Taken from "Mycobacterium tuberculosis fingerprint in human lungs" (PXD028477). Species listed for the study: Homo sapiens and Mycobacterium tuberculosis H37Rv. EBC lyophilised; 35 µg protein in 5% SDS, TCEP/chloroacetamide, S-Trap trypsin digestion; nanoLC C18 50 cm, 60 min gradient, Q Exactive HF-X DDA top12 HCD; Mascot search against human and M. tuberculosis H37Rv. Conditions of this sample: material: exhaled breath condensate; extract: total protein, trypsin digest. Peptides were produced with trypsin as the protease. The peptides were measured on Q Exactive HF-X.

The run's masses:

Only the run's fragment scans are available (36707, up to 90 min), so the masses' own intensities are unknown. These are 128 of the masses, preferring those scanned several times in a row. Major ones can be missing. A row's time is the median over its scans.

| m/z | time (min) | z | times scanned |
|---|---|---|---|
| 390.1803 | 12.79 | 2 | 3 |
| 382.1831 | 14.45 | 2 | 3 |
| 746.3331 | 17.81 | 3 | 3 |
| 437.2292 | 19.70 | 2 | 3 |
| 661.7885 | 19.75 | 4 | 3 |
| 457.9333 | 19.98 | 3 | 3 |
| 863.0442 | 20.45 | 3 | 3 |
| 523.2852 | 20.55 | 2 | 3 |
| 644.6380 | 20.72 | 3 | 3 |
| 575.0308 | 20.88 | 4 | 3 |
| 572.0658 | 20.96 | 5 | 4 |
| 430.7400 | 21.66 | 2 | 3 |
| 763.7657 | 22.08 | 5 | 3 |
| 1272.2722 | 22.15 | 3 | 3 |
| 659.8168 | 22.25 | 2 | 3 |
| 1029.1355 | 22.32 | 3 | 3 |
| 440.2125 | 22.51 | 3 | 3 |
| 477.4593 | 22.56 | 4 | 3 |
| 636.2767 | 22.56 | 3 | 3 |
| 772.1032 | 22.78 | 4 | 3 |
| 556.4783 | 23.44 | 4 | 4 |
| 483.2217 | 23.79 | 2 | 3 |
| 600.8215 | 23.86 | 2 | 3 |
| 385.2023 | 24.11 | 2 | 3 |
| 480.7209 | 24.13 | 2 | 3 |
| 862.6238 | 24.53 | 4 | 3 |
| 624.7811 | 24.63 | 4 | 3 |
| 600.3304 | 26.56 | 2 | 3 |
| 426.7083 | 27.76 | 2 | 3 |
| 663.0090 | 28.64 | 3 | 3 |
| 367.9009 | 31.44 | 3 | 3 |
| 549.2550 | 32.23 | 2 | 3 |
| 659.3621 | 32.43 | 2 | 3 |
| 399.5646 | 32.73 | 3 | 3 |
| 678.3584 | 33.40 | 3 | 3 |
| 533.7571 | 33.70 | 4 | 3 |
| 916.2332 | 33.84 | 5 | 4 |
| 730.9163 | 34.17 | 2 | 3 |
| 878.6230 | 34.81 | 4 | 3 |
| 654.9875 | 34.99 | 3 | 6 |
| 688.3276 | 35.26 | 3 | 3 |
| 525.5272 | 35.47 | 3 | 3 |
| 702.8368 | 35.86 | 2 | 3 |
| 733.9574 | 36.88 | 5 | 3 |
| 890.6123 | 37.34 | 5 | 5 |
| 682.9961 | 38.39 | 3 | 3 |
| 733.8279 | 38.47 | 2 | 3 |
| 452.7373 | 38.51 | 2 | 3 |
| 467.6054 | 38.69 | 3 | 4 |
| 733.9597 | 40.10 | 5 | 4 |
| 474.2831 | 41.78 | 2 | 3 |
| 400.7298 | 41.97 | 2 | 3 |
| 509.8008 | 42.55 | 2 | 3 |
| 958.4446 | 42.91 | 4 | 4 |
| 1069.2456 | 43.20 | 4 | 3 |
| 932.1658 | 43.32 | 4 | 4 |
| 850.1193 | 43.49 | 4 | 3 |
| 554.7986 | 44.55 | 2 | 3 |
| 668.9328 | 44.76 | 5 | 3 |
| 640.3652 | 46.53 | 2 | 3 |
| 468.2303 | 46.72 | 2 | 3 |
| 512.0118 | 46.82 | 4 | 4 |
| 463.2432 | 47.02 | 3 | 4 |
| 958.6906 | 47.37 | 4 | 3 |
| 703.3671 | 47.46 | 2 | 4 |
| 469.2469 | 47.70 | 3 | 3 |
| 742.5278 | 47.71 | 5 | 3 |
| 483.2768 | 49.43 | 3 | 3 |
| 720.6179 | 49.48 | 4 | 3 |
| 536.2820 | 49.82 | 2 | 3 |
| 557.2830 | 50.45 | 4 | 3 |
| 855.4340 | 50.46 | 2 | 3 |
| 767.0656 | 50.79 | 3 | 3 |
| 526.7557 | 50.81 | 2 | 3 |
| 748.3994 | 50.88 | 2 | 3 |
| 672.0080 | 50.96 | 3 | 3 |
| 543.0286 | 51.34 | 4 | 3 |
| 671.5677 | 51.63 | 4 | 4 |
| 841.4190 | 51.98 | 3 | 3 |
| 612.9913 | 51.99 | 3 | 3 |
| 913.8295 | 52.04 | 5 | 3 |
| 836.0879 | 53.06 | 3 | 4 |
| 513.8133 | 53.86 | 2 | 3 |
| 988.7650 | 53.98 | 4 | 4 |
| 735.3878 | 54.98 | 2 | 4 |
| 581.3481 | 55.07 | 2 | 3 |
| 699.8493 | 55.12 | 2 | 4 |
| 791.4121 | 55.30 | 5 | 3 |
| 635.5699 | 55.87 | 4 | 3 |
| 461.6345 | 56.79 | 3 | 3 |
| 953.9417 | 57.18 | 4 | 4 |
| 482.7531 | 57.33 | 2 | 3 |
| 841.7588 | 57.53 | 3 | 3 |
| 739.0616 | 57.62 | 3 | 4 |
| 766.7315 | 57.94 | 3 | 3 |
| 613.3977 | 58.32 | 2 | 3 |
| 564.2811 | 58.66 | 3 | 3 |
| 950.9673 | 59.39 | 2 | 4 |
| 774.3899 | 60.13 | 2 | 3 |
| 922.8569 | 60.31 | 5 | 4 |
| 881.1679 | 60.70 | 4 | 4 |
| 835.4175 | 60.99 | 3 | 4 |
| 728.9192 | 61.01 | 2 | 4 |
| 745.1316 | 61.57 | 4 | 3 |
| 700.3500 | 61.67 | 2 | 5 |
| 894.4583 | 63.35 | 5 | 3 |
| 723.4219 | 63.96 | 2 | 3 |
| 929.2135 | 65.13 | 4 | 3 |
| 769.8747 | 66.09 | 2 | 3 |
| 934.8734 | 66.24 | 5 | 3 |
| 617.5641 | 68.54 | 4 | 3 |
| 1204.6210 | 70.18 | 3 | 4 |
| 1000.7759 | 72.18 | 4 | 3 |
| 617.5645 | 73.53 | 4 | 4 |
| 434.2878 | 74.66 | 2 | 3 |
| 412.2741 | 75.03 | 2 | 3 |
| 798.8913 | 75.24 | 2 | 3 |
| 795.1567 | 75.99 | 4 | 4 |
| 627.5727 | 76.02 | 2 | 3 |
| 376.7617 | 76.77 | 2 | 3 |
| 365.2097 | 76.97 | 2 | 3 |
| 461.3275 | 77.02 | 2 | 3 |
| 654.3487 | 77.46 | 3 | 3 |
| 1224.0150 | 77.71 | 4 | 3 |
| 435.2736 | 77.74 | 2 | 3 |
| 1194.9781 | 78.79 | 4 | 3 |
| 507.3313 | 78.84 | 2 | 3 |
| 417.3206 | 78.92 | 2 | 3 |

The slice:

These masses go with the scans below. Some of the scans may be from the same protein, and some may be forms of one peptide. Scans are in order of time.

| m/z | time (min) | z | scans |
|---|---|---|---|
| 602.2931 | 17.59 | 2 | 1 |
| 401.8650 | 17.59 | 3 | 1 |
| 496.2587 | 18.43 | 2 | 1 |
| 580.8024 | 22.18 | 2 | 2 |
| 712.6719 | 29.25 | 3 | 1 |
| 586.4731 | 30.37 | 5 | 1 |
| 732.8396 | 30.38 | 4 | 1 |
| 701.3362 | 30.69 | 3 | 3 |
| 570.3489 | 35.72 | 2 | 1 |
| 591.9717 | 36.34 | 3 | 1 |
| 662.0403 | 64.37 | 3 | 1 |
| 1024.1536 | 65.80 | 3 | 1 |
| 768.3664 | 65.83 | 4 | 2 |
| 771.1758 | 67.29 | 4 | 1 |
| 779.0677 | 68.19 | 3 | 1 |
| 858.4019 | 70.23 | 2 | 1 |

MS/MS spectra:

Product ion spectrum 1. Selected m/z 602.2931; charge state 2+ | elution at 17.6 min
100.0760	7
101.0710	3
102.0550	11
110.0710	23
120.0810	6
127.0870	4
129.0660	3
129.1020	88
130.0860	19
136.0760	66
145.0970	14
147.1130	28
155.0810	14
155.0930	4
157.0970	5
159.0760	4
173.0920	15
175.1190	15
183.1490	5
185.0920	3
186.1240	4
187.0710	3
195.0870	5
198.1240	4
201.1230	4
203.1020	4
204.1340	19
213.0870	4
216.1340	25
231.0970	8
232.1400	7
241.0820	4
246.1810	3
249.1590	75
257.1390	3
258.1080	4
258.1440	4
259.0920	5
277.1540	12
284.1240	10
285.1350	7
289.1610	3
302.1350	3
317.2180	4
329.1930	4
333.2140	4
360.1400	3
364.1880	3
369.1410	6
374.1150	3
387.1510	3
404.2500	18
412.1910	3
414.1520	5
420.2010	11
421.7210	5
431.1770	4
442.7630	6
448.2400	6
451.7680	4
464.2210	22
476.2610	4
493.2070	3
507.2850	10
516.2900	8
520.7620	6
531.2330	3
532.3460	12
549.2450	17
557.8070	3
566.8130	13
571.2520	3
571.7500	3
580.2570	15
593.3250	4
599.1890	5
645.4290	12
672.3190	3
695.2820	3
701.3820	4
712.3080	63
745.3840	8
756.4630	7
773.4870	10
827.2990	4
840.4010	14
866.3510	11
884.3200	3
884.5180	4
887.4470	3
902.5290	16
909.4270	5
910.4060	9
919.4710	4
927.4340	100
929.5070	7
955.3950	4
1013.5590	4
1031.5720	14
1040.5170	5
Possible sequences:
1. YISKYEMNR (99%)
Fragment ions:
y_7: 927.4340
a_2: 249.1590
immonium Y: 136.0760
y_5: 712.3080
y_7++: 464.2210
y_4: 549.2450
y_1: 175.1190
y_6: 840.4010
b_2: 277.1540
y_3: 420.2010
immonium E: 102.0550
y_7-NH3: 910.4060
y_8++: 520.7620
y_7-H2O: 909.4270
y_8: 1040.5170
y_2: 289.1610
y_5-NH3: 695.2820
b_3: 364.1880
y_6-NH3++: 412.1910
y_4-H2O: 531.2330

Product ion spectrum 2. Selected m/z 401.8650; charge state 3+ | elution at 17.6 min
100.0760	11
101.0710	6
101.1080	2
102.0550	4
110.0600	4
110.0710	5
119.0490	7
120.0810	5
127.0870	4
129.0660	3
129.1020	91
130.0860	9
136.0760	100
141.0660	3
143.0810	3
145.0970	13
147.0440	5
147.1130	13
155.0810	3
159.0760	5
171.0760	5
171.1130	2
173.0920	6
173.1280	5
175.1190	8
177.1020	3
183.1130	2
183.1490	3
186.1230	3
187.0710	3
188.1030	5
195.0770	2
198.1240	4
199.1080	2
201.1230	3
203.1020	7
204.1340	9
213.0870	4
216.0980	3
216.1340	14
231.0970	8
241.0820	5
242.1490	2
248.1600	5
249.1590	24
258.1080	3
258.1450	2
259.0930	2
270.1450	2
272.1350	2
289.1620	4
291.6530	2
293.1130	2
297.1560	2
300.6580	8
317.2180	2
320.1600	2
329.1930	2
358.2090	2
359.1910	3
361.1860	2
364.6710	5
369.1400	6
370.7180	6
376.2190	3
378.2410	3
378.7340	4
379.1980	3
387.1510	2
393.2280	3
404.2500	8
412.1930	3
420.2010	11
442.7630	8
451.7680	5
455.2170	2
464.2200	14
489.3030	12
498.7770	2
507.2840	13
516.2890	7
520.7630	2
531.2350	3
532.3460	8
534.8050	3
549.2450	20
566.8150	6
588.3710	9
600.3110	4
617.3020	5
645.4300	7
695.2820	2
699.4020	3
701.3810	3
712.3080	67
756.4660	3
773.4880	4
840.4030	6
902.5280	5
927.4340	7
Same neutral mass as scan 1, at another charge and at about the same time. Recurring here: that scan's y_2, y_3, y_4, y_5, y_6, y_7, y_7++ and y_8++.
Possible sequences:
1. YISKYEMNR (99%)
Fragment ions:
immonium Y: 136.0760
y_5: 712.3080
a_2: 249.1590
y_4: 549.2450
y_7++: 464.2200
y_3: 420.2010
y_1: 175.1190
y_7: 927.4340
y_6: 840.4030
y_2: 289.1620
immonium E: 102.0550
y_6-NH3++: 412.1930
y_4-H2O: 531.2350
SKY internal: 379.1980
y_2-NH3: 272.1350
y_5-NH3: 695.2820
y_7-H2O++: 455.2170
y_8++: 520.7630
SKY-H2O internal: 361.1860
immonium K: 101.1080

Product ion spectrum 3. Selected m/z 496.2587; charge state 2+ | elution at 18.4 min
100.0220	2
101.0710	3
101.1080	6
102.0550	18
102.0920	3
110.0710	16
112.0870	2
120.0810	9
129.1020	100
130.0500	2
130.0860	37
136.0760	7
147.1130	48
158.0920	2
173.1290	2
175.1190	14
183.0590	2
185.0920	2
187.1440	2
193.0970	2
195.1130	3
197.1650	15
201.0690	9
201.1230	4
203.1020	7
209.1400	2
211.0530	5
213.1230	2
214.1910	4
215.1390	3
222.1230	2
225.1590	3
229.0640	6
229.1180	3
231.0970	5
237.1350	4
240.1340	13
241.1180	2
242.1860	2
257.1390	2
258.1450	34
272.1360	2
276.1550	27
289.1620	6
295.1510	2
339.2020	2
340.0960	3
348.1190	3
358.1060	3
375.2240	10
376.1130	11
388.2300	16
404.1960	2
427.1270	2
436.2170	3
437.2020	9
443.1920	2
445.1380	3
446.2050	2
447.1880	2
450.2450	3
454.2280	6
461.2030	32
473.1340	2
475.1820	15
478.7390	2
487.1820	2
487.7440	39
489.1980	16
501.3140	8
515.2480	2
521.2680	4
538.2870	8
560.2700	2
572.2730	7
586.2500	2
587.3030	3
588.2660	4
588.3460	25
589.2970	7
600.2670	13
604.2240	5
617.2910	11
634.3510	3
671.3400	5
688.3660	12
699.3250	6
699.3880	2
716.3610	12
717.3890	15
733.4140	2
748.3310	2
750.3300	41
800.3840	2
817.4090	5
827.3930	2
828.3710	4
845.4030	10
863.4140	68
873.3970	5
Possible sequences:
1. KIN(-17.03)DYVEK (75%)
Fragment ions:
y_1-H2O: 129.1020
y_7: 863.4140
y_1: 147.1130
y_6: 750.3300
parent-NH3++: 487.7440
y_1-NH3: 130.0860
y_2-H2O: 258.1450
y_2: 276.1550
immonium E: 102.0550
IN(-17.03)DY internal: 489.1980
N(-17.03)DYV internal: 475.1820
b_5-NH3: 600.2670
a_6: 688.3660
b_6: 716.3610
N(-17.03)DY internal: 376.1130
b_5: 617.2910
y_3: 375.2240
b_7: 845.4030
b_4-NH3: 437.2020
y_4: 538.2870
a_5: 589.2970
immonium Y: 136.0760
b_4: 454.2280
a_1: 101.1080
a_7: 817.4090
VE-CO internal: 201.1230
a_2: 214.1910
b_7-NH3: 828.3710
b_4-H2O: 436.2170
VE internal: 229.1180
b_2-NH3: 225.1590
b_7-H2O: 827.3930
b_3: 339.2020
b_2: 242.1860

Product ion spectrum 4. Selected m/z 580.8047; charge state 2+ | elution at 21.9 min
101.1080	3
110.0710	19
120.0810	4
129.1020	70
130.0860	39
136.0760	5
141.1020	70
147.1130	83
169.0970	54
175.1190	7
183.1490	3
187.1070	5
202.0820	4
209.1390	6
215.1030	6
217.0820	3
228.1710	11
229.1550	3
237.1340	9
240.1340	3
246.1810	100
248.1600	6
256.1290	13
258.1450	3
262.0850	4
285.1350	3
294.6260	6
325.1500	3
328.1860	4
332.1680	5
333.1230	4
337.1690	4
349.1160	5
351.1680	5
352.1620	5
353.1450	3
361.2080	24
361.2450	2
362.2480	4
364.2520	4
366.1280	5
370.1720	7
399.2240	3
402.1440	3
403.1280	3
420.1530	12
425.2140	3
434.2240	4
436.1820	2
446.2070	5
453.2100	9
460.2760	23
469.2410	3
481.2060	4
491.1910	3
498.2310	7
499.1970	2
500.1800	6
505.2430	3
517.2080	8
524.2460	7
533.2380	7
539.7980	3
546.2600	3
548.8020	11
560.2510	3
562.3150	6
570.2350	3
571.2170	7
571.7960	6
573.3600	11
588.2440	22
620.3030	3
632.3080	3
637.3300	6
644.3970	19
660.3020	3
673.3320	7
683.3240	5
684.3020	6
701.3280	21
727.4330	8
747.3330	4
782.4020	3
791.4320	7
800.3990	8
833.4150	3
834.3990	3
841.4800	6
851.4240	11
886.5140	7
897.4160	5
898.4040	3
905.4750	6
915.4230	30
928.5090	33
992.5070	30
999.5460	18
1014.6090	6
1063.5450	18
Possible sequences:
1. PASNM(+15.99)AIVDVK (99%)
Fragment ions:
y_2: 246.1810
y_1: 147.1130
y_1-H2O: 129.1020
a_2: 141.1020
b_2: 169.0970
y_1-NH3: 130.0860
y_9-CH4SO: 928.5090
y_9: 992.5070
b_9: 915.4230
y_3: 361.2080
y_4: 460.2760
b_6: 588.2440
b_7: 701.3280
y_6: 644.3970
y_10: 1063.5450
y_10-CH4SO: 999.5460
b_3: 256.1290
ASNM(+15.99) internal: 420.1530
y_5: 573.3600
y_2-H2O: 228.1710
b_9-CH4SO: 851.4240
parent-CH4SO++: 548.8020
b_5-CH4SO: 453.2100
y_7-CH4SO: 727.4330
b_8: 800.3990
b_5: 517.2080
b_6-NH3: 571.2170
b_4: 370.1720
y_7: 791.4320
b_6-CH4SO: 524.2460
a_7: 673.3320
b_5-NH3: 500.1800
y_8: 905.4750
VD internal: 215.1030
b_7-CH4SO: 637.3300
b_7-NH3: 684.3020
y_8-CH4SO: 841.4800
parent-H2O++: 571.7960
NM(+15.99)AI internal: 446.2070
b_7-H2O: 683.3240
b_4-H2O: 352.1620
VD-CO internal: 187.1070
SNM(+15.99) internal: 349.1160
b_9-H2O: 897.4160
SN internal: 202.0820
NM(+15.99)A internal: 333.1230
IVD internal: 328.1860
NM(+15.99) internal: 262.0850
b_6-H2O: 570.2350
AIVD internal: 399.2240
immonium K: 101.1080
b_9-NH3: 898.4040
a_6: 560.2510
y_2-NH3: 229.1550
b_4-NH3: 353.1450
b_5-H2O: 499.1970

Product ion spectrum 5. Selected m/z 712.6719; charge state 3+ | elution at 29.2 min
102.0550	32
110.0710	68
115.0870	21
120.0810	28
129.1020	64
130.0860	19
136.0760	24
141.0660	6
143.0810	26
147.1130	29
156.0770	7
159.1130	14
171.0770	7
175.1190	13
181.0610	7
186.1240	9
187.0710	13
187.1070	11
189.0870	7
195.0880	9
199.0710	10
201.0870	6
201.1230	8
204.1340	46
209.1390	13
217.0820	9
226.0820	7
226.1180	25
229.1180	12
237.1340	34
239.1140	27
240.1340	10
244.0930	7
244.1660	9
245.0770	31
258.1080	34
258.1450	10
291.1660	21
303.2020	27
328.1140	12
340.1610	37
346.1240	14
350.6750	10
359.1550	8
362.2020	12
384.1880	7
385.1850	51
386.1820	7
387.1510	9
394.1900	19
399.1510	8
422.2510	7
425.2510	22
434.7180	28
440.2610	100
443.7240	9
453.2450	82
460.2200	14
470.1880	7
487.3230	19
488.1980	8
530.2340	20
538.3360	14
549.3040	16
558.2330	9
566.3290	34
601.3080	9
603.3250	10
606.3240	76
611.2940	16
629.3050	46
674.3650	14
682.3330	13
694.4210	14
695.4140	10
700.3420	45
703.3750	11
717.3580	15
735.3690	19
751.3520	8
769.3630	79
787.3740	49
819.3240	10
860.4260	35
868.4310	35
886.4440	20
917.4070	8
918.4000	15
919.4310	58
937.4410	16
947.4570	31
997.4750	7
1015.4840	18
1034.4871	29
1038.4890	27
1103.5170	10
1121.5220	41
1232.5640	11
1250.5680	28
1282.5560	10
Possible sequences: no reliable match

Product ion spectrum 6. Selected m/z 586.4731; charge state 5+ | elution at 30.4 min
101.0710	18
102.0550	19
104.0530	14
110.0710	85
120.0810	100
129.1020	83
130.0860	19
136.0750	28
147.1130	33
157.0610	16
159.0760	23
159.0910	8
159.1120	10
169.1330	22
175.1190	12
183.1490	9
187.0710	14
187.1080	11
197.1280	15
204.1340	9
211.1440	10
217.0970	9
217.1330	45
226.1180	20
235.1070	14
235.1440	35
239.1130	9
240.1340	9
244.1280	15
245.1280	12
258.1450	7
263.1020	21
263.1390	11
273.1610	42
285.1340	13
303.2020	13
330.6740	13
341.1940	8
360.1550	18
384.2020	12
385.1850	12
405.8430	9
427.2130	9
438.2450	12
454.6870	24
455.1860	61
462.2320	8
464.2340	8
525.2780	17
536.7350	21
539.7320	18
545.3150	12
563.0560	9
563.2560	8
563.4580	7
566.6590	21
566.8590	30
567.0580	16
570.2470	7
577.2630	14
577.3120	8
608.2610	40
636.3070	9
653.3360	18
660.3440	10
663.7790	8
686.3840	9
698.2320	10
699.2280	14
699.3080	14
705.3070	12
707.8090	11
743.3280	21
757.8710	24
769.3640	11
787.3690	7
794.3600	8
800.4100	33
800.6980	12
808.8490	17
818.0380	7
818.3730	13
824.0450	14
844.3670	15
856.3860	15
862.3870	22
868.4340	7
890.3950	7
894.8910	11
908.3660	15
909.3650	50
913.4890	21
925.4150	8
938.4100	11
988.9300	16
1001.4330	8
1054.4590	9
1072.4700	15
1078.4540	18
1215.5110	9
Possible sequences:
1. VPFDAATLHTSTAMAAQHGMDDDGRGQK (99%)
Fragment ions:
immonium F: 120.0810
immonium H: 110.0710
y_1-H2O: 129.1020
y_5++: 273.1610
y_11++: 608.2610
y_1: 147.1130
y_27^5 13C: 566.8590
b_15++: 757.8710
y_25+++: 862.3870
a_2: 169.1330
y_27^5: 566.6590
y_14++: 743.3280
AAT-H2O internal: 226.1180
y_1-NH3: 130.0860
immonium Q: 101.0710
y_10: 1078.4540
y_10+++: 360.1550
y_10++: 539.7320
y_15++: 808.8490
y_19++: 988.9300
y_27^5 13C2: 567.0580
b_2: 197.1280
y_16++: 844.3670
AAT internal: 244.1280
immonium M: 104.0530
y_24+++: 824.0450
y_6++: 330.6740
y_20+++: 705.3070
y_5: 545.3150
y_13++: 707.8090
y_18++: 938.4100
y_17++: 894.8910
y_6: 660.3440
y_11+++: 405.8430
y_11: 1215.5110
y_12-NH3++: 663.7790
y_8: 890.3950
y_2-NH3: 258.1450

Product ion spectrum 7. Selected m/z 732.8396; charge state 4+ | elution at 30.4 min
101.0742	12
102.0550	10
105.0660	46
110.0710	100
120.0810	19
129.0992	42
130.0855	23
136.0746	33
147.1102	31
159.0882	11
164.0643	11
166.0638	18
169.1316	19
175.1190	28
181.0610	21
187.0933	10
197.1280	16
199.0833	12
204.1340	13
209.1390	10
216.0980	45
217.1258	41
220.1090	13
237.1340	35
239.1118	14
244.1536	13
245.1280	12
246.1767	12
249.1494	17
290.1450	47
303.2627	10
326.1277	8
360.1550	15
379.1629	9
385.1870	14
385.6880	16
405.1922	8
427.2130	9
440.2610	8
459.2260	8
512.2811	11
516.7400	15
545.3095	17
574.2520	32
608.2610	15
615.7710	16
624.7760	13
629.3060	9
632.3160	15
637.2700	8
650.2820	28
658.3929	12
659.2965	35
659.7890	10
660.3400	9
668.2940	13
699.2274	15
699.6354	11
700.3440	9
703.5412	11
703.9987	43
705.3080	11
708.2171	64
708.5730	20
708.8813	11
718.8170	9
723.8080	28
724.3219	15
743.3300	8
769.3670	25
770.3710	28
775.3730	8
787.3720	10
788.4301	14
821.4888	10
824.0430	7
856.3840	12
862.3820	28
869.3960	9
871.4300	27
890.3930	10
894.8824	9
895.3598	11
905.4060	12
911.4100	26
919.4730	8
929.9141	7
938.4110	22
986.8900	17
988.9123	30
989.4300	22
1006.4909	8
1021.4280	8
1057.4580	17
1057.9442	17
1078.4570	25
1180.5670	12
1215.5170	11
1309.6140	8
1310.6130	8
The same neutral mass as scan 6, in a different charge state and at about the same time. Shared peaks include scan 6's y_11++, y_14++, y_17++, y_18++, y_19++, y_20+++, y_24+++ and y_25+++.
Possible sequences:
1. VPFDAATLHTSTAMAAQHGMDDDGRGQK (99%)
Fragment ions:
immonium H: 110.0710
y_1: 147.1102
y_19++: 988.9123
y_25+++: 862.3820
y_26+++: 911.4100
y_10: 1078.4570
y_1-NH3: 130.0855
y_18++: 938.4110
immonium F: 120.0810
a_2: 169.1316
y_5: 545.3095
y_20++: 1057.4580
b_2: 197.1280
y_10+++: 360.1550
y_11++: 608.2610
y_20+++: 705.3080
y_11: 1215.5170
y_8: 890.3930
y_17++: 894.8824
y_6: 660.3400
y_9: 1021.4280
y_7: 775.3730
b_4: 459.2260
HGM internal: 326.1277
y_14++: 743.3300
y_24+++: 824.0430

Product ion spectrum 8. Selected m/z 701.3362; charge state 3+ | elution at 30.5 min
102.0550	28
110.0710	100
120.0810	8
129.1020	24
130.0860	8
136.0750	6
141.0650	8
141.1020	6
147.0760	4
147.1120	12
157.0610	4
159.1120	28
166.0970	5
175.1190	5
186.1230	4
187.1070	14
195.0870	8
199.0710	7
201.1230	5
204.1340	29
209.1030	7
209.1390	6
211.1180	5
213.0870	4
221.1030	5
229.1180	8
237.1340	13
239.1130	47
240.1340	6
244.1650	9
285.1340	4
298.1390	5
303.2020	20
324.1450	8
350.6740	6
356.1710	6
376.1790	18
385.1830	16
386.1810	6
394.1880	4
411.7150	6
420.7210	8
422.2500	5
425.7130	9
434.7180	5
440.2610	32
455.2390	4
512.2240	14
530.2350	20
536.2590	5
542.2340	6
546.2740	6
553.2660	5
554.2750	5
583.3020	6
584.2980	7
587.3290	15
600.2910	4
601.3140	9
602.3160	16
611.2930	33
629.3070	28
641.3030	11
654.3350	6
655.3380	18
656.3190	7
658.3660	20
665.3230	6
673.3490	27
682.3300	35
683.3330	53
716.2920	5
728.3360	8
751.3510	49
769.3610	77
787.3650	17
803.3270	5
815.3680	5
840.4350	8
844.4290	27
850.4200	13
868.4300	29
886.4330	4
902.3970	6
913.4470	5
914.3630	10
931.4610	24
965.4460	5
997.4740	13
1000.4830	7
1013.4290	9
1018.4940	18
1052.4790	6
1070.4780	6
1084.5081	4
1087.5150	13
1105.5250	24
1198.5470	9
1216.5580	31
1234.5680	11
Possible sequences:
1. HTFSGVAS(-18.01)VESSSGEAFHVGK (75%)
2. HTFSGVASVE(-18.01)SSSGEAFHVGK (5%)
The peaks do not settle the modification site.
Fragment ions under the best match:
immonium H: 110.0710
b_8: 769.3610
b_8-H2O: 751.3510
b_2: 239.1130
b_7-H2O: 682.3300
b_6-H2O: 611.2930
y_4: 440.2610
y_12-H2O: 1216.5580
y_2: 204.1340
b_9: 868.4300
b_6: 629.3070
immonium E: 102.0550
y_8: 844.4290
y_1-H2O: 129.1020
y_9: 931.4610
y_11: 1105.5250
y_6: 658.3660
y_3: 303.2020
b_5: 530.2350
y_10: 1018.4940
b_8-H2O++: 376.1790
b_8++: 385.1830
y_5: 587.3290
b_5-H2O: 512.2240
y_2-NH3: 187.1070
HV internal: 237.1340
b_9-H2O: 850.4200
b_10: 997.4740
y_11-H2O: 1087.5150
y_1: 147.1120
y_12: 1234.5680
b_9-H2O++: 425.7130
AS(-18.01) internal: 141.0650
immonium F: 120.0810
y_1-NH3: 130.0860
a_9: 840.4350
VE internal: 229.1180
y_10-H2O: 1000.4830
b_3: 386.1810
HV-CO internal: 209.1390
VAS(-18.01) internal: 240.1340
b_7++: 350.6740
AFH internal: 356.1710
a_2: 211.1180
S(-18.01)VE internal: 298.1390
y_11++: 553.2660
VE-CO internal: 201.1230
b_9++: 434.7180
b_2-H2O: 221.1030
y_4-H2O: 422.2500
y_9-H2O: 913.4470
FH internal: 285.1340
AFHV internal: 455.2390
b_11: 1084.5081
y_2-H2O: 186.1230

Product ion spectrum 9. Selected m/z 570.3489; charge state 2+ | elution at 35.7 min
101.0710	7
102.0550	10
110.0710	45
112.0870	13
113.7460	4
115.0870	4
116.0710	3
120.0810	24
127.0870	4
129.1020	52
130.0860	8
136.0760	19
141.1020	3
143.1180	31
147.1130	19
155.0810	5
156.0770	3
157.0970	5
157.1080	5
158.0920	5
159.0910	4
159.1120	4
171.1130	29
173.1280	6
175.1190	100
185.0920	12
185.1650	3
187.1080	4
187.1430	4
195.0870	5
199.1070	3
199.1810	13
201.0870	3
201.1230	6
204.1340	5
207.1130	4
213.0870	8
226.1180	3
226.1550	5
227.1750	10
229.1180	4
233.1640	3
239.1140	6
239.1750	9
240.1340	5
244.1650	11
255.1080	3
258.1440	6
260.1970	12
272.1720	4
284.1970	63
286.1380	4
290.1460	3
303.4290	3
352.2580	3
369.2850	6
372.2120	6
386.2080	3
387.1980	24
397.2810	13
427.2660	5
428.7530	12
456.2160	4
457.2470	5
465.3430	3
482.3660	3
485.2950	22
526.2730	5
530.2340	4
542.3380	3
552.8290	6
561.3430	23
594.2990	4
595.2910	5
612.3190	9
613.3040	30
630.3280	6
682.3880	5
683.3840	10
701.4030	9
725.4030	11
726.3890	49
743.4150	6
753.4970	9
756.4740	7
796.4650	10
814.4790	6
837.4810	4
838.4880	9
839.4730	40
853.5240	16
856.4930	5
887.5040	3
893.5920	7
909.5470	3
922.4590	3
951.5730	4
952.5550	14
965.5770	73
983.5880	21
Possible sequences:
1. GLLLLSRPDR (99%)
Fragment ions:
y_1: 175.1190
b_9: 965.5770
b_3: 284.1970
y_6-NH3: 726.3890
y_7-NH3: 839.4730
a_2: 143.1180
y_5-NH3: 613.3040
b_2: 171.1130
y_3: 387.1980
parent-H2O++: 561.3430
y_8++: 485.2950
y_8-NH3: 952.5550
b_4: 397.2810
LL-CO internal: 199.1810
immonium R-NH3: 112.0870
y_7++: 428.7530
PD-CO internal: 185.0920
y_6-H2O: 725.4030
LL internal: 227.1750
b_7: 753.4970
y_7-H2O: 838.4880
y_5-H2O: 612.3190
PD internal: 213.0870
a_4: 369.2850
y_6: 743.4150
y_5: 630.3280
LS-CO internal: 173.1280
LS internal: 201.1230
y_6++: 372.2120
y_1-H2O: 157.1080
y_4-NH3: 526.2730
y_1-NH3: 158.0920
y_7: 856.4930
y_8-H2O: 951.5730
SRPD internal: 456.2160
y_2: 290.1460

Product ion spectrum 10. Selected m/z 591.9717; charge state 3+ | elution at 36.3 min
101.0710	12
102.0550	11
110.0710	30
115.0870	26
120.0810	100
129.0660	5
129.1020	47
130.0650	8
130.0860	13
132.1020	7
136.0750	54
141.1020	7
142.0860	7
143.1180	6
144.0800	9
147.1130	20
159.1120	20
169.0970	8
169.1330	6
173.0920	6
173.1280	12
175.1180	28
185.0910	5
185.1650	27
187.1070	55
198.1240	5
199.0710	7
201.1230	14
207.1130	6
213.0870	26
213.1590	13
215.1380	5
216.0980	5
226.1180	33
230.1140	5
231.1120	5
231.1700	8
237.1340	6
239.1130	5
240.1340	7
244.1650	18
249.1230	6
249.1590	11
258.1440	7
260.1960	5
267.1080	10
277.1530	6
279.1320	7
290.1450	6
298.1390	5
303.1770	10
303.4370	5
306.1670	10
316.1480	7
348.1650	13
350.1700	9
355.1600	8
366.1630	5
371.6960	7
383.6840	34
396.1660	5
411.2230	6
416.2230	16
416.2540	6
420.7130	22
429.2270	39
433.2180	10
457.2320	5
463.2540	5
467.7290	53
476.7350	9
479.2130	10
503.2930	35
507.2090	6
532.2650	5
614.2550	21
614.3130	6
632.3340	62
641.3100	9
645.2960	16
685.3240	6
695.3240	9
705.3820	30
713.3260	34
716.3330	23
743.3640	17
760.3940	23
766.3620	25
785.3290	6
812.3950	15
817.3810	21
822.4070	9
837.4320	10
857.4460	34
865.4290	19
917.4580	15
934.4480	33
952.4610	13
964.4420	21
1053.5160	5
Possible sequences:
1. LYK(+58.01)ELPDPQESIQR (75%)
Fragment ions:
y_5: 632.3340
immonium Y: 136.0750
y_7++: 429.2270
y_4: 503.2930
y_7: 857.4460
b_5: 705.3820
y_1: 175.1180
y_6: 760.3940
y_7-NH3++: 420.7130
y_6-NH3: 743.3640
b_7: 917.4580
immonium Q: 101.0710
immonium E: 102.0550
a_2: 249.1590
y_2: 303.1770
YK(+58.01)E internal: 479.2130
PQE internal: 355.1600
y_6-H2O++: 371.6960
b_2: 277.1530
b_3: 463.2540

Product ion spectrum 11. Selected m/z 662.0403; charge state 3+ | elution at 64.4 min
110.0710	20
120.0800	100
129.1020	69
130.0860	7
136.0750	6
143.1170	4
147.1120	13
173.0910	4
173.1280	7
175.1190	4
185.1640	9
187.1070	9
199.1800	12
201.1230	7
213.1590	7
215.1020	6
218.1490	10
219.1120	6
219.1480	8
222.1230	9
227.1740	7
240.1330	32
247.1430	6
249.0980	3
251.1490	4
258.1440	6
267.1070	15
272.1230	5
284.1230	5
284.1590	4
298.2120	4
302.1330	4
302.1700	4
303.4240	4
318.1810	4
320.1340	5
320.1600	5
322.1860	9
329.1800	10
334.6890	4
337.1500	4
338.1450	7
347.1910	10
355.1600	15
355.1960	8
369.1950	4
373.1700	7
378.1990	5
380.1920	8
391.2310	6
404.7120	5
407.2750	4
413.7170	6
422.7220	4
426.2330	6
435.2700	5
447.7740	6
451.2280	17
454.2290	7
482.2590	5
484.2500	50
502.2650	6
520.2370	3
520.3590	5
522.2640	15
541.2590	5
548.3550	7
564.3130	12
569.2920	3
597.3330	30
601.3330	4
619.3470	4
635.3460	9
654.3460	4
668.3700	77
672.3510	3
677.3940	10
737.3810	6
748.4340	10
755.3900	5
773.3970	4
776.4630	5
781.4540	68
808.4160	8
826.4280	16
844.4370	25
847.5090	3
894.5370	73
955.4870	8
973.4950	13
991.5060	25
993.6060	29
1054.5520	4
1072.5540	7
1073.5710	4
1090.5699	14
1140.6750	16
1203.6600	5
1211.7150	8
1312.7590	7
Possible sequences:
1. EKDVSLTAFVLIALHEAK (99%)
Fragment ions:
immonium F: 120.0800
y_6: 668.3700
y_8: 894.5370
y_1-H2O: 129.1020
y_7: 781.4540
y_4: 484.2500
b_2-H2O: 240.1330
y_5: 597.3330
y_9: 993.6060
b_8: 844.4370
b_9: 991.5060
immonium H: 110.0710
ALHE internal: 451.2280
y_10: 1140.6750
b_8-H2O: 826.4280
HE internal: 267.1070
b_3-H2O: 355.1600
b_10: 1090.5699
b_9-H2O: 973.4950
y_1: 147.1120
LI-CO internal: 199.1800
y_3-H2O: 329.1800
y_2: 218.1490
y_14-NH3++: 748.4340
y_3: 347.1910
VS internal: 187.1070
VL-CO internal: 185.1640
ALH internal: 322.1860
y_11: 1211.7150
LHE internal: 380.1920
FV-CO internal: 219.1480
LI internal: 227.1740
y_2-NH3: 201.1230
b_10-H2O: 1072.5540
b_3: 373.1700
y_12: 1312.7590
b_4-H2O: 454.2290
y_1-NH3: 130.0860
VL internal: 213.1590
HEA internal: 338.1450
AF internal: 219.1120
DV internal: 215.1020
FV internal: 247.1430
y_7++: 391.2310
y_8++: 447.7740
b_2: 258.1440
b_8-H2O++: 413.7170
IALH internal: 435.2700
b_11: 1203.6600
b_5-H2O: 541.2590
TAF internal: 320.1600
b_7-H2O++: 378.1990
b_7-H2O: 755.3900
HEA-H2O internal: 320.1340
DVS-H2O internal: 284.1230
DVS internal: 302.1330
b_7: 773.3970
b_6-H2O: 654.3460
SLT internal: 302.1700
y_6++: 334.6890
LIA internal: 298.2120
SLT-H2O internal: 284.1590
AFV internal: 318.1810
TA internal: 173.0910
LH internal: 251.1490
b_8++: 422.7220
HE-H2O internal: 249.0980
b_6: 672.3510

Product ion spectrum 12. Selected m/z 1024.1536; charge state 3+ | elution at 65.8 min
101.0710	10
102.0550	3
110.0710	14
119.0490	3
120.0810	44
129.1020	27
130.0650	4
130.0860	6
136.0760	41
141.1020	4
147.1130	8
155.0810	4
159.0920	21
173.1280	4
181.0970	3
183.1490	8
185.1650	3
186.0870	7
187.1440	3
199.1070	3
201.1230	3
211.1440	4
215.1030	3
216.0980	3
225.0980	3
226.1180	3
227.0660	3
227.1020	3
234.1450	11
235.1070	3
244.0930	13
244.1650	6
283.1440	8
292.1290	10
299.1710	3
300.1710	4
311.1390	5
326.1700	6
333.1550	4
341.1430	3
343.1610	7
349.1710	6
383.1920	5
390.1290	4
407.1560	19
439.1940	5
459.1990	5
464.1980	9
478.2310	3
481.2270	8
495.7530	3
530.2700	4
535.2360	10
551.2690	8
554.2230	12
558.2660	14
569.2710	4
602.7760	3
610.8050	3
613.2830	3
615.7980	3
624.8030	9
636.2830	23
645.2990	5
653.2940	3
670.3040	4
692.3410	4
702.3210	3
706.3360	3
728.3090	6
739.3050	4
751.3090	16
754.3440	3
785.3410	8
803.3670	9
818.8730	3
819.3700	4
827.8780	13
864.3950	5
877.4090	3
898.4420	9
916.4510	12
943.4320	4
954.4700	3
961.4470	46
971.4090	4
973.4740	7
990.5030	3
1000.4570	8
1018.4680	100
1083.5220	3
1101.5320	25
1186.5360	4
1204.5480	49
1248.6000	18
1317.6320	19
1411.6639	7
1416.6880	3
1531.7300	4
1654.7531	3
Possible sequences:
1. FSSHVSGTLGQFYQDVLWGPLDTADDSK (99%)
Fragment ions:
y_10: 1018.4680
y_11: 1204.5480
y_9: 961.4470
immonium F: 120.0810
immonium Y: 136.0760
y_1-H2O: 129.1020
b_11: 1101.5320
y_6: 636.2830
immonium W: 159.0920
y_12: 1317.6320
YQD internal: 407.1560
b_12: 1248.6000
y_7: 751.3090
b_5: 558.2660
immonium H: 110.0710
QD internal: 244.0930
b_15++: 827.8780
b_9: 916.4510
FYQD internal: 554.2230
y_2: 234.1450
immonium Q: 101.0710
y_5: 535.2360
YQ internal: 292.1290
b_9-H2O: 898.4420
y_4: 464.1980
b_8: 803.3670
b_12++: 624.8030
y_10-H2O: 1000.4570
b_11++: 551.2690
PL-CO internal: 183.1490
y_9++: 481.2270
FY-CO internal: 283.1440
y_1: 147.1130
QDV internal: 343.1610
b_10: 973.4740
b_13: 1411.6639
GQ internal: 186.0870
y_3: 349.1710
PLD internal: 326.1700
y_1-NH3: 130.0860
b_6: 645.2990
FY internal: 311.1390
b_4: 459.1990
GPLD internal: 383.1920
y_8: 864.3950
QFY internal: 439.1940
PL internal: 211.1440
GQF internal: 333.1550
a_5: 530.2700
y_14: 1531.7300
y_9-H2O: 943.4320
LW internal: 300.1710
y_11-H2O: 1186.5360
GP internal: 155.0810
b_15-NH3++: 819.3700
y_11++: 602.7760
b_15: 1654.7531
QD-CO internal: 216.0980
b_13++: 706.3360
b_7: 702.3210
y_13: 1416.6880
PLDTAD internal: 613.2830
LGQ internal: 299.1710
b_12-H2O++: 615.7980
b_11-H2O: 1083.5220
b_10-H2O++: 478.2310
b_15-H2O++: 818.8730
SH internal: 225.0980
DV internal: 215.1030
b_16++: 877.4090
b_2: 235.1070

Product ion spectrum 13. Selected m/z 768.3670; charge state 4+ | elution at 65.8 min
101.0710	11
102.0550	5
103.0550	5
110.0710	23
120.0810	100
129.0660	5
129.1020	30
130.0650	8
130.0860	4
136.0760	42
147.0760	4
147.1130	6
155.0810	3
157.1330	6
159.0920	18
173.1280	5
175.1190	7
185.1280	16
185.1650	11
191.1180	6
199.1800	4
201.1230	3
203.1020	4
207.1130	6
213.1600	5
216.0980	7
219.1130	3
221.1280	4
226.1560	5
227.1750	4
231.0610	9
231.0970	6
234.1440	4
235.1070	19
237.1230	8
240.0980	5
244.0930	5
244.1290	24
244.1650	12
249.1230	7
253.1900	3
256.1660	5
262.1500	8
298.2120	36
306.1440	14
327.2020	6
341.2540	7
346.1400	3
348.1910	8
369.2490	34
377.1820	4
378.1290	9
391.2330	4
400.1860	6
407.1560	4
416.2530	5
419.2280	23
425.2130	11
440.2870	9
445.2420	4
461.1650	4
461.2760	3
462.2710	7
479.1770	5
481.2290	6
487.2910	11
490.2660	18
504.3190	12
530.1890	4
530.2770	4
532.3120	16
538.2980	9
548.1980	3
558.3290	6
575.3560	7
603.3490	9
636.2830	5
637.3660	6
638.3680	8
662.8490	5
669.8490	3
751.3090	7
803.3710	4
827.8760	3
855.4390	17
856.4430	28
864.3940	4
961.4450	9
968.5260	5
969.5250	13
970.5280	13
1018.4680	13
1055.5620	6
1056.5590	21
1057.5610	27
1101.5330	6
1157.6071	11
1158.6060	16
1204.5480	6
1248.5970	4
Same neutral mass as scan 12, in a different charge state and at about the same time. Recurring here: that scan's y_2, y_6, y_7, y_8, y_9, y_9++, y_10 and y_11.
Possible sequences:
1. FSSHVSGTLGQFYQDVLWGPLDTADDSK (90%)
Fragment ions:
immonium F: 120.0810
immonium Y: 136.0760
y_1-H2O: 129.1020
VSG internal: 244.1290
immonium H: 110.0710
b_2: 235.1070
immonium W: 159.0920
y_10: 1018.4680
immonium Q: 101.0710
y_9: 961.4450
y_7: 751.3090
y_1: 147.1130
y_9++: 481.2290
b_11: 1101.5330
a_2: 207.1130
y_11: 1204.5480
y_6: 636.2830
b_12: 1248.5970
y_1-NH3: 130.0860
y_2: 234.1440
b_8: 803.3710
YQD internal: 407.1560
y_8: 864.3940
b_15++: 827.8760
Likely co-fragmented peptide: DDFTSLSMVLYSR (2+), giving y_1 175.1190, b_2 231.0610, y_2 262.1500, b_3 378.1290, y_3 425.2130, b_4 479.1770, y_4 538.2980, y_5 637.3660, y_7 855.4390, y_8 968.5260

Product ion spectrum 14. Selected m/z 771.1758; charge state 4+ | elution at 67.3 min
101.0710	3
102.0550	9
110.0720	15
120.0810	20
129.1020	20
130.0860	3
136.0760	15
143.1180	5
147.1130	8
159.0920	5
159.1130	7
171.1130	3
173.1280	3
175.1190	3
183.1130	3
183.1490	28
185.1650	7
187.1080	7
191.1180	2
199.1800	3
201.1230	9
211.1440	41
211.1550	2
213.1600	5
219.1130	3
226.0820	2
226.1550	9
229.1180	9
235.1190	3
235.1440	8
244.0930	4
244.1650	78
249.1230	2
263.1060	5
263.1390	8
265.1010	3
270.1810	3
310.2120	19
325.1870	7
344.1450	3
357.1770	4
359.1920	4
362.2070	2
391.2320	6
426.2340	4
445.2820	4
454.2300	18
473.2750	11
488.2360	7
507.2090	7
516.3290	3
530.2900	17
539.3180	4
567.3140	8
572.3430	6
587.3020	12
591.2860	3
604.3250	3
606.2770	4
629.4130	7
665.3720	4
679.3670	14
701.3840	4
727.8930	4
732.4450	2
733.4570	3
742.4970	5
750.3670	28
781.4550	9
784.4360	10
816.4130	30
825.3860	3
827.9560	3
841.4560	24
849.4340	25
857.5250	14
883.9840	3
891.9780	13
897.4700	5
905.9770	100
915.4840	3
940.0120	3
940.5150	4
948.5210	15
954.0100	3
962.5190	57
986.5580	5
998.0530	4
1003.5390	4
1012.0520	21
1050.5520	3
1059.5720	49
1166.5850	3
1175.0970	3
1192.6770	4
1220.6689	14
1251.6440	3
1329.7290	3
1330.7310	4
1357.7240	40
Possible sequences:
1. FRIVLLDESFHPLNELVPLVYVEDPK (99%)
Fragment ions:
b_15++: 905.9770
y_2: 244.1650
y_8: 962.5190
y_9: 1059.5720
PL internal: 211.1440
b_11: 1357.7240
y_6: 750.3670
PL-CO internal: 183.1490
y_7: 849.4340
b_14++: 841.4560
b_17++: 1012.0520
y_1-H2O: 129.1020
immonium F: 120.0810
LVP internal: 310.2120
PLNE internal: 454.2300
y_9++: 530.2900
immonium Y: 136.0760
immonium H: 110.0720
b_7: 857.5250
b_11++: 679.3670
b_10: 1220.6689
y_5: 587.3020
PLVY internal: 473.2750
b_13++: 784.4360
LD internal: 229.1180
y_2-H2O: 226.1550
LD-CO internal: 201.1230
immonium E: 102.0550
y_1: 147.1130
PLNEL internal: 567.3140
VY internal: 263.1390
VY-CO internal: 235.1440
PLN internal: 325.1870
y_4: 488.2360
YVED internal: 507.2090
b_5: 629.4130
IV-CO internal: 185.1650
PLVYV internal: 572.3430
b_15-NH3++: 897.4700
IV internal: 213.1600
b_8: 986.5580
b_6: 742.4970
a_10: 1192.6770
LNE internal: 357.1770
PLVYVE internal: 701.3840
NE internal: 244.0930
b_12++: 727.8930
y_3: 359.1920
a_11 13C: 1330.7310
b_17-NH3++: 1003.5390
b_16-NH3++: 954.0100
a_11: 1329.7290
VED internal: 344.1450
y_1-NH3: 130.0860
b_15+++: 604.3250
HP internal: 235.1190
b_4: 516.3290
NE-H2O internal: 226.0820
VYV internal: 362.2070

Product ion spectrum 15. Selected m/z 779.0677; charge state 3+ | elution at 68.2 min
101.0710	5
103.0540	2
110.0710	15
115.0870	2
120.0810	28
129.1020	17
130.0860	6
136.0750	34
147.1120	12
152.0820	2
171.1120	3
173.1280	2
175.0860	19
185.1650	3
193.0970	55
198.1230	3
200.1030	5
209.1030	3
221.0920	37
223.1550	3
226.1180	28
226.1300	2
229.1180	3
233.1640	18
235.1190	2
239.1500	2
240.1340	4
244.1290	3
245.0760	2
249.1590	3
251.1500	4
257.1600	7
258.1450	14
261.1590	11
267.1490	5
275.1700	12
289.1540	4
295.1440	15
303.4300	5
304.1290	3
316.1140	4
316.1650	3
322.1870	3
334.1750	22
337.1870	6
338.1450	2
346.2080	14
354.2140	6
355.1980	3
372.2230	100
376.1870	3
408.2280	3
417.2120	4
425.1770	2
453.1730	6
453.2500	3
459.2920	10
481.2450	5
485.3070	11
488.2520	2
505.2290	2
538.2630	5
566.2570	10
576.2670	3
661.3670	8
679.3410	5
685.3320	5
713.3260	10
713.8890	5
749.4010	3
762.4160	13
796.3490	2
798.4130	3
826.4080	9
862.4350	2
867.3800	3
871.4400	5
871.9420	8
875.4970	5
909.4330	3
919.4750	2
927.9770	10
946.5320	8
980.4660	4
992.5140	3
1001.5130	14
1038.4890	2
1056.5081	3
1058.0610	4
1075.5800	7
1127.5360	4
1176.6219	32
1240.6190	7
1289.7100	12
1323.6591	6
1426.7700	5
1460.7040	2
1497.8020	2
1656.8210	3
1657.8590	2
Possible sequences:
1. GYIFIDEAHITEALTW(+15.99)LAQK (90%)
Fragment ions:
a_2: 193.0970
b_2: 221.0920
immonium Y: 136.0750
y_10: 1176.6219
immonium F: 120.0810
b_3: 334.1750
IF-CO internal: 233.1640
y_1-H2O: 129.1020
immonium H: 110.0710
y_2-NH3: 258.1450
y_3: 346.2080
y_17++: 1001.5130
y_6: 762.4160
y_11: 1289.7100
y_1: 147.1120
y_2: 275.1700
IF internal: 261.1590
y_16++: 927.9770
y_4: 459.2920
y_8: 946.5320
y_5: 661.3670
y_15++ 13C: 871.9420
y_9: 1075.5800
y_2-H2O: 257.1600
y_1-NH3: 130.0860
DEAH internal: 453.1730
y_12++: 713.8890
b_4: 481.2450
y_15++: 871.4400
y_12: 1426.7700
immonium Q: 101.0710
AQ internal: 200.1030
y_7: 875.4970
HI internal: 251.1500
y_18++: 1058.0610
LTW(+15.99) internal: 417.2120
DEA internal: 316.1140
a_4: 453.2500
TW(+15.99) internal: 304.1290
HI-CO internal: 223.1550
b_3-H2O: 316.1650
b_8: 909.4330
FID internal: 376.1870
y_13++: 749.4010
AH internal: 209.1030
b_15-H2O: 1656.8210
ID internal: 229.1180
AHI internal: 322.1870
y_17-H2O++: 992.5140
y_13: 1497.8020
FIDE internal: 505.2290
ALTW(+15.99) internal: 488.2520
y_15-H2O++: 862.4350
y_16-NH3++: 919.4750
EAH internal: 338.1450
DE internal: 245.0760
b_13: 1460.7040

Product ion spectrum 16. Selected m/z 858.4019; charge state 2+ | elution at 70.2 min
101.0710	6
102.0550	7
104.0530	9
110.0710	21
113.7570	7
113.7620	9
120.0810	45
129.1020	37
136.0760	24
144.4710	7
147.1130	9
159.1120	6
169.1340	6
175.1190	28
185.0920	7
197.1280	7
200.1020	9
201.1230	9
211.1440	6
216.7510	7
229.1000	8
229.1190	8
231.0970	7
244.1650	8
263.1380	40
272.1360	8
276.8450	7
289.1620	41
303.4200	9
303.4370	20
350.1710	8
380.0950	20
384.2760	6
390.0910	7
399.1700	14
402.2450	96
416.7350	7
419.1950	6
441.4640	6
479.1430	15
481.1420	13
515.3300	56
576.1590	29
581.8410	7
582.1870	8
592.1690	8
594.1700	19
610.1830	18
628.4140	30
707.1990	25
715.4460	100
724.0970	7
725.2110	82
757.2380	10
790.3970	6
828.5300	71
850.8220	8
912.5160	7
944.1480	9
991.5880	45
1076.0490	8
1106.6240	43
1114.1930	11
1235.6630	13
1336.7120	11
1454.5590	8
Possible sequences:
1. MPC(+47.98)TEDYLSLILNR (90%)
Fragment ions:
y_6: 715.4460
y_3: 402.2450
b_6: 725.2110
y_7: 828.5300
y_4: 515.3300
y_8: 991.5880
y_9: 1106.6240
y_2: 289.1620
y_5: 628.4140
y_1: 175.1190
b_6-H2O: 707.1990
immonium Y: 136.0760
b_3: 380.0950
PC(+47.98)TED internal: 594.1700
b_5: 610.1830
PC(+47.98)TE internal: 479.1430
b_4: 481.1420
y_10: 1235.6630
y_11: 1336.7120
PC(+47.98)TEDY internal: 757.2380
immonium M: 104.0530
LS internal: 201.1230
b_5-H2O: 592.1690
b_2: 229.1000
a_5: 582.1870
y_2-NH3: 272.1360
immonium E: 102.0550
TE internal: 231.0970

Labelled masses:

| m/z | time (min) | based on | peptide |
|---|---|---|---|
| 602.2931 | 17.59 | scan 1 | YISKYEMNR |
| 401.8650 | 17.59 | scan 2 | YISKYEMNR |
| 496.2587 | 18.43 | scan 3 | KIN(-17.03)DYVEK (uncertain) |
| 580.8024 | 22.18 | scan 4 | PASNM(+15.99)AIVDVK |
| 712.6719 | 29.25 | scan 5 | unlabelled |
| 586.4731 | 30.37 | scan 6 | VPFDAATLHTSTAMAAQHGMDDDGRGQK |
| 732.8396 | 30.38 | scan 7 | VPFDAATLHTSTAMAAQHGMDDDGRGQK |
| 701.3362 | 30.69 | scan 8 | HTFSGVAS(-18.01)VESSSGEAFHVGK (uncertain) |
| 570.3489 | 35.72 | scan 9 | GLLLLSRPDR |
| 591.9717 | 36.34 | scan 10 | LYK(+58.01)ELPDPQESIQR (uncertain) |
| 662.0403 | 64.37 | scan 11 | EKDVSLTAFVLIALHEAK |
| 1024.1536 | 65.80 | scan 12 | FSSHVSGTLGQFYQDVLWGPLDTADDSK |
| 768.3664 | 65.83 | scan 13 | FSSHVSGTLGQFYQDVLWGPLDTADDSK |
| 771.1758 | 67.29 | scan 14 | FRIVLLDESFHPLNELVPLVYVEDPK |
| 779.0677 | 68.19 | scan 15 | GYIFIDEAHITEALTW(+15.99)LAQK |
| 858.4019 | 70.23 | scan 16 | MPC(+47.98)TEDYLSLILNR |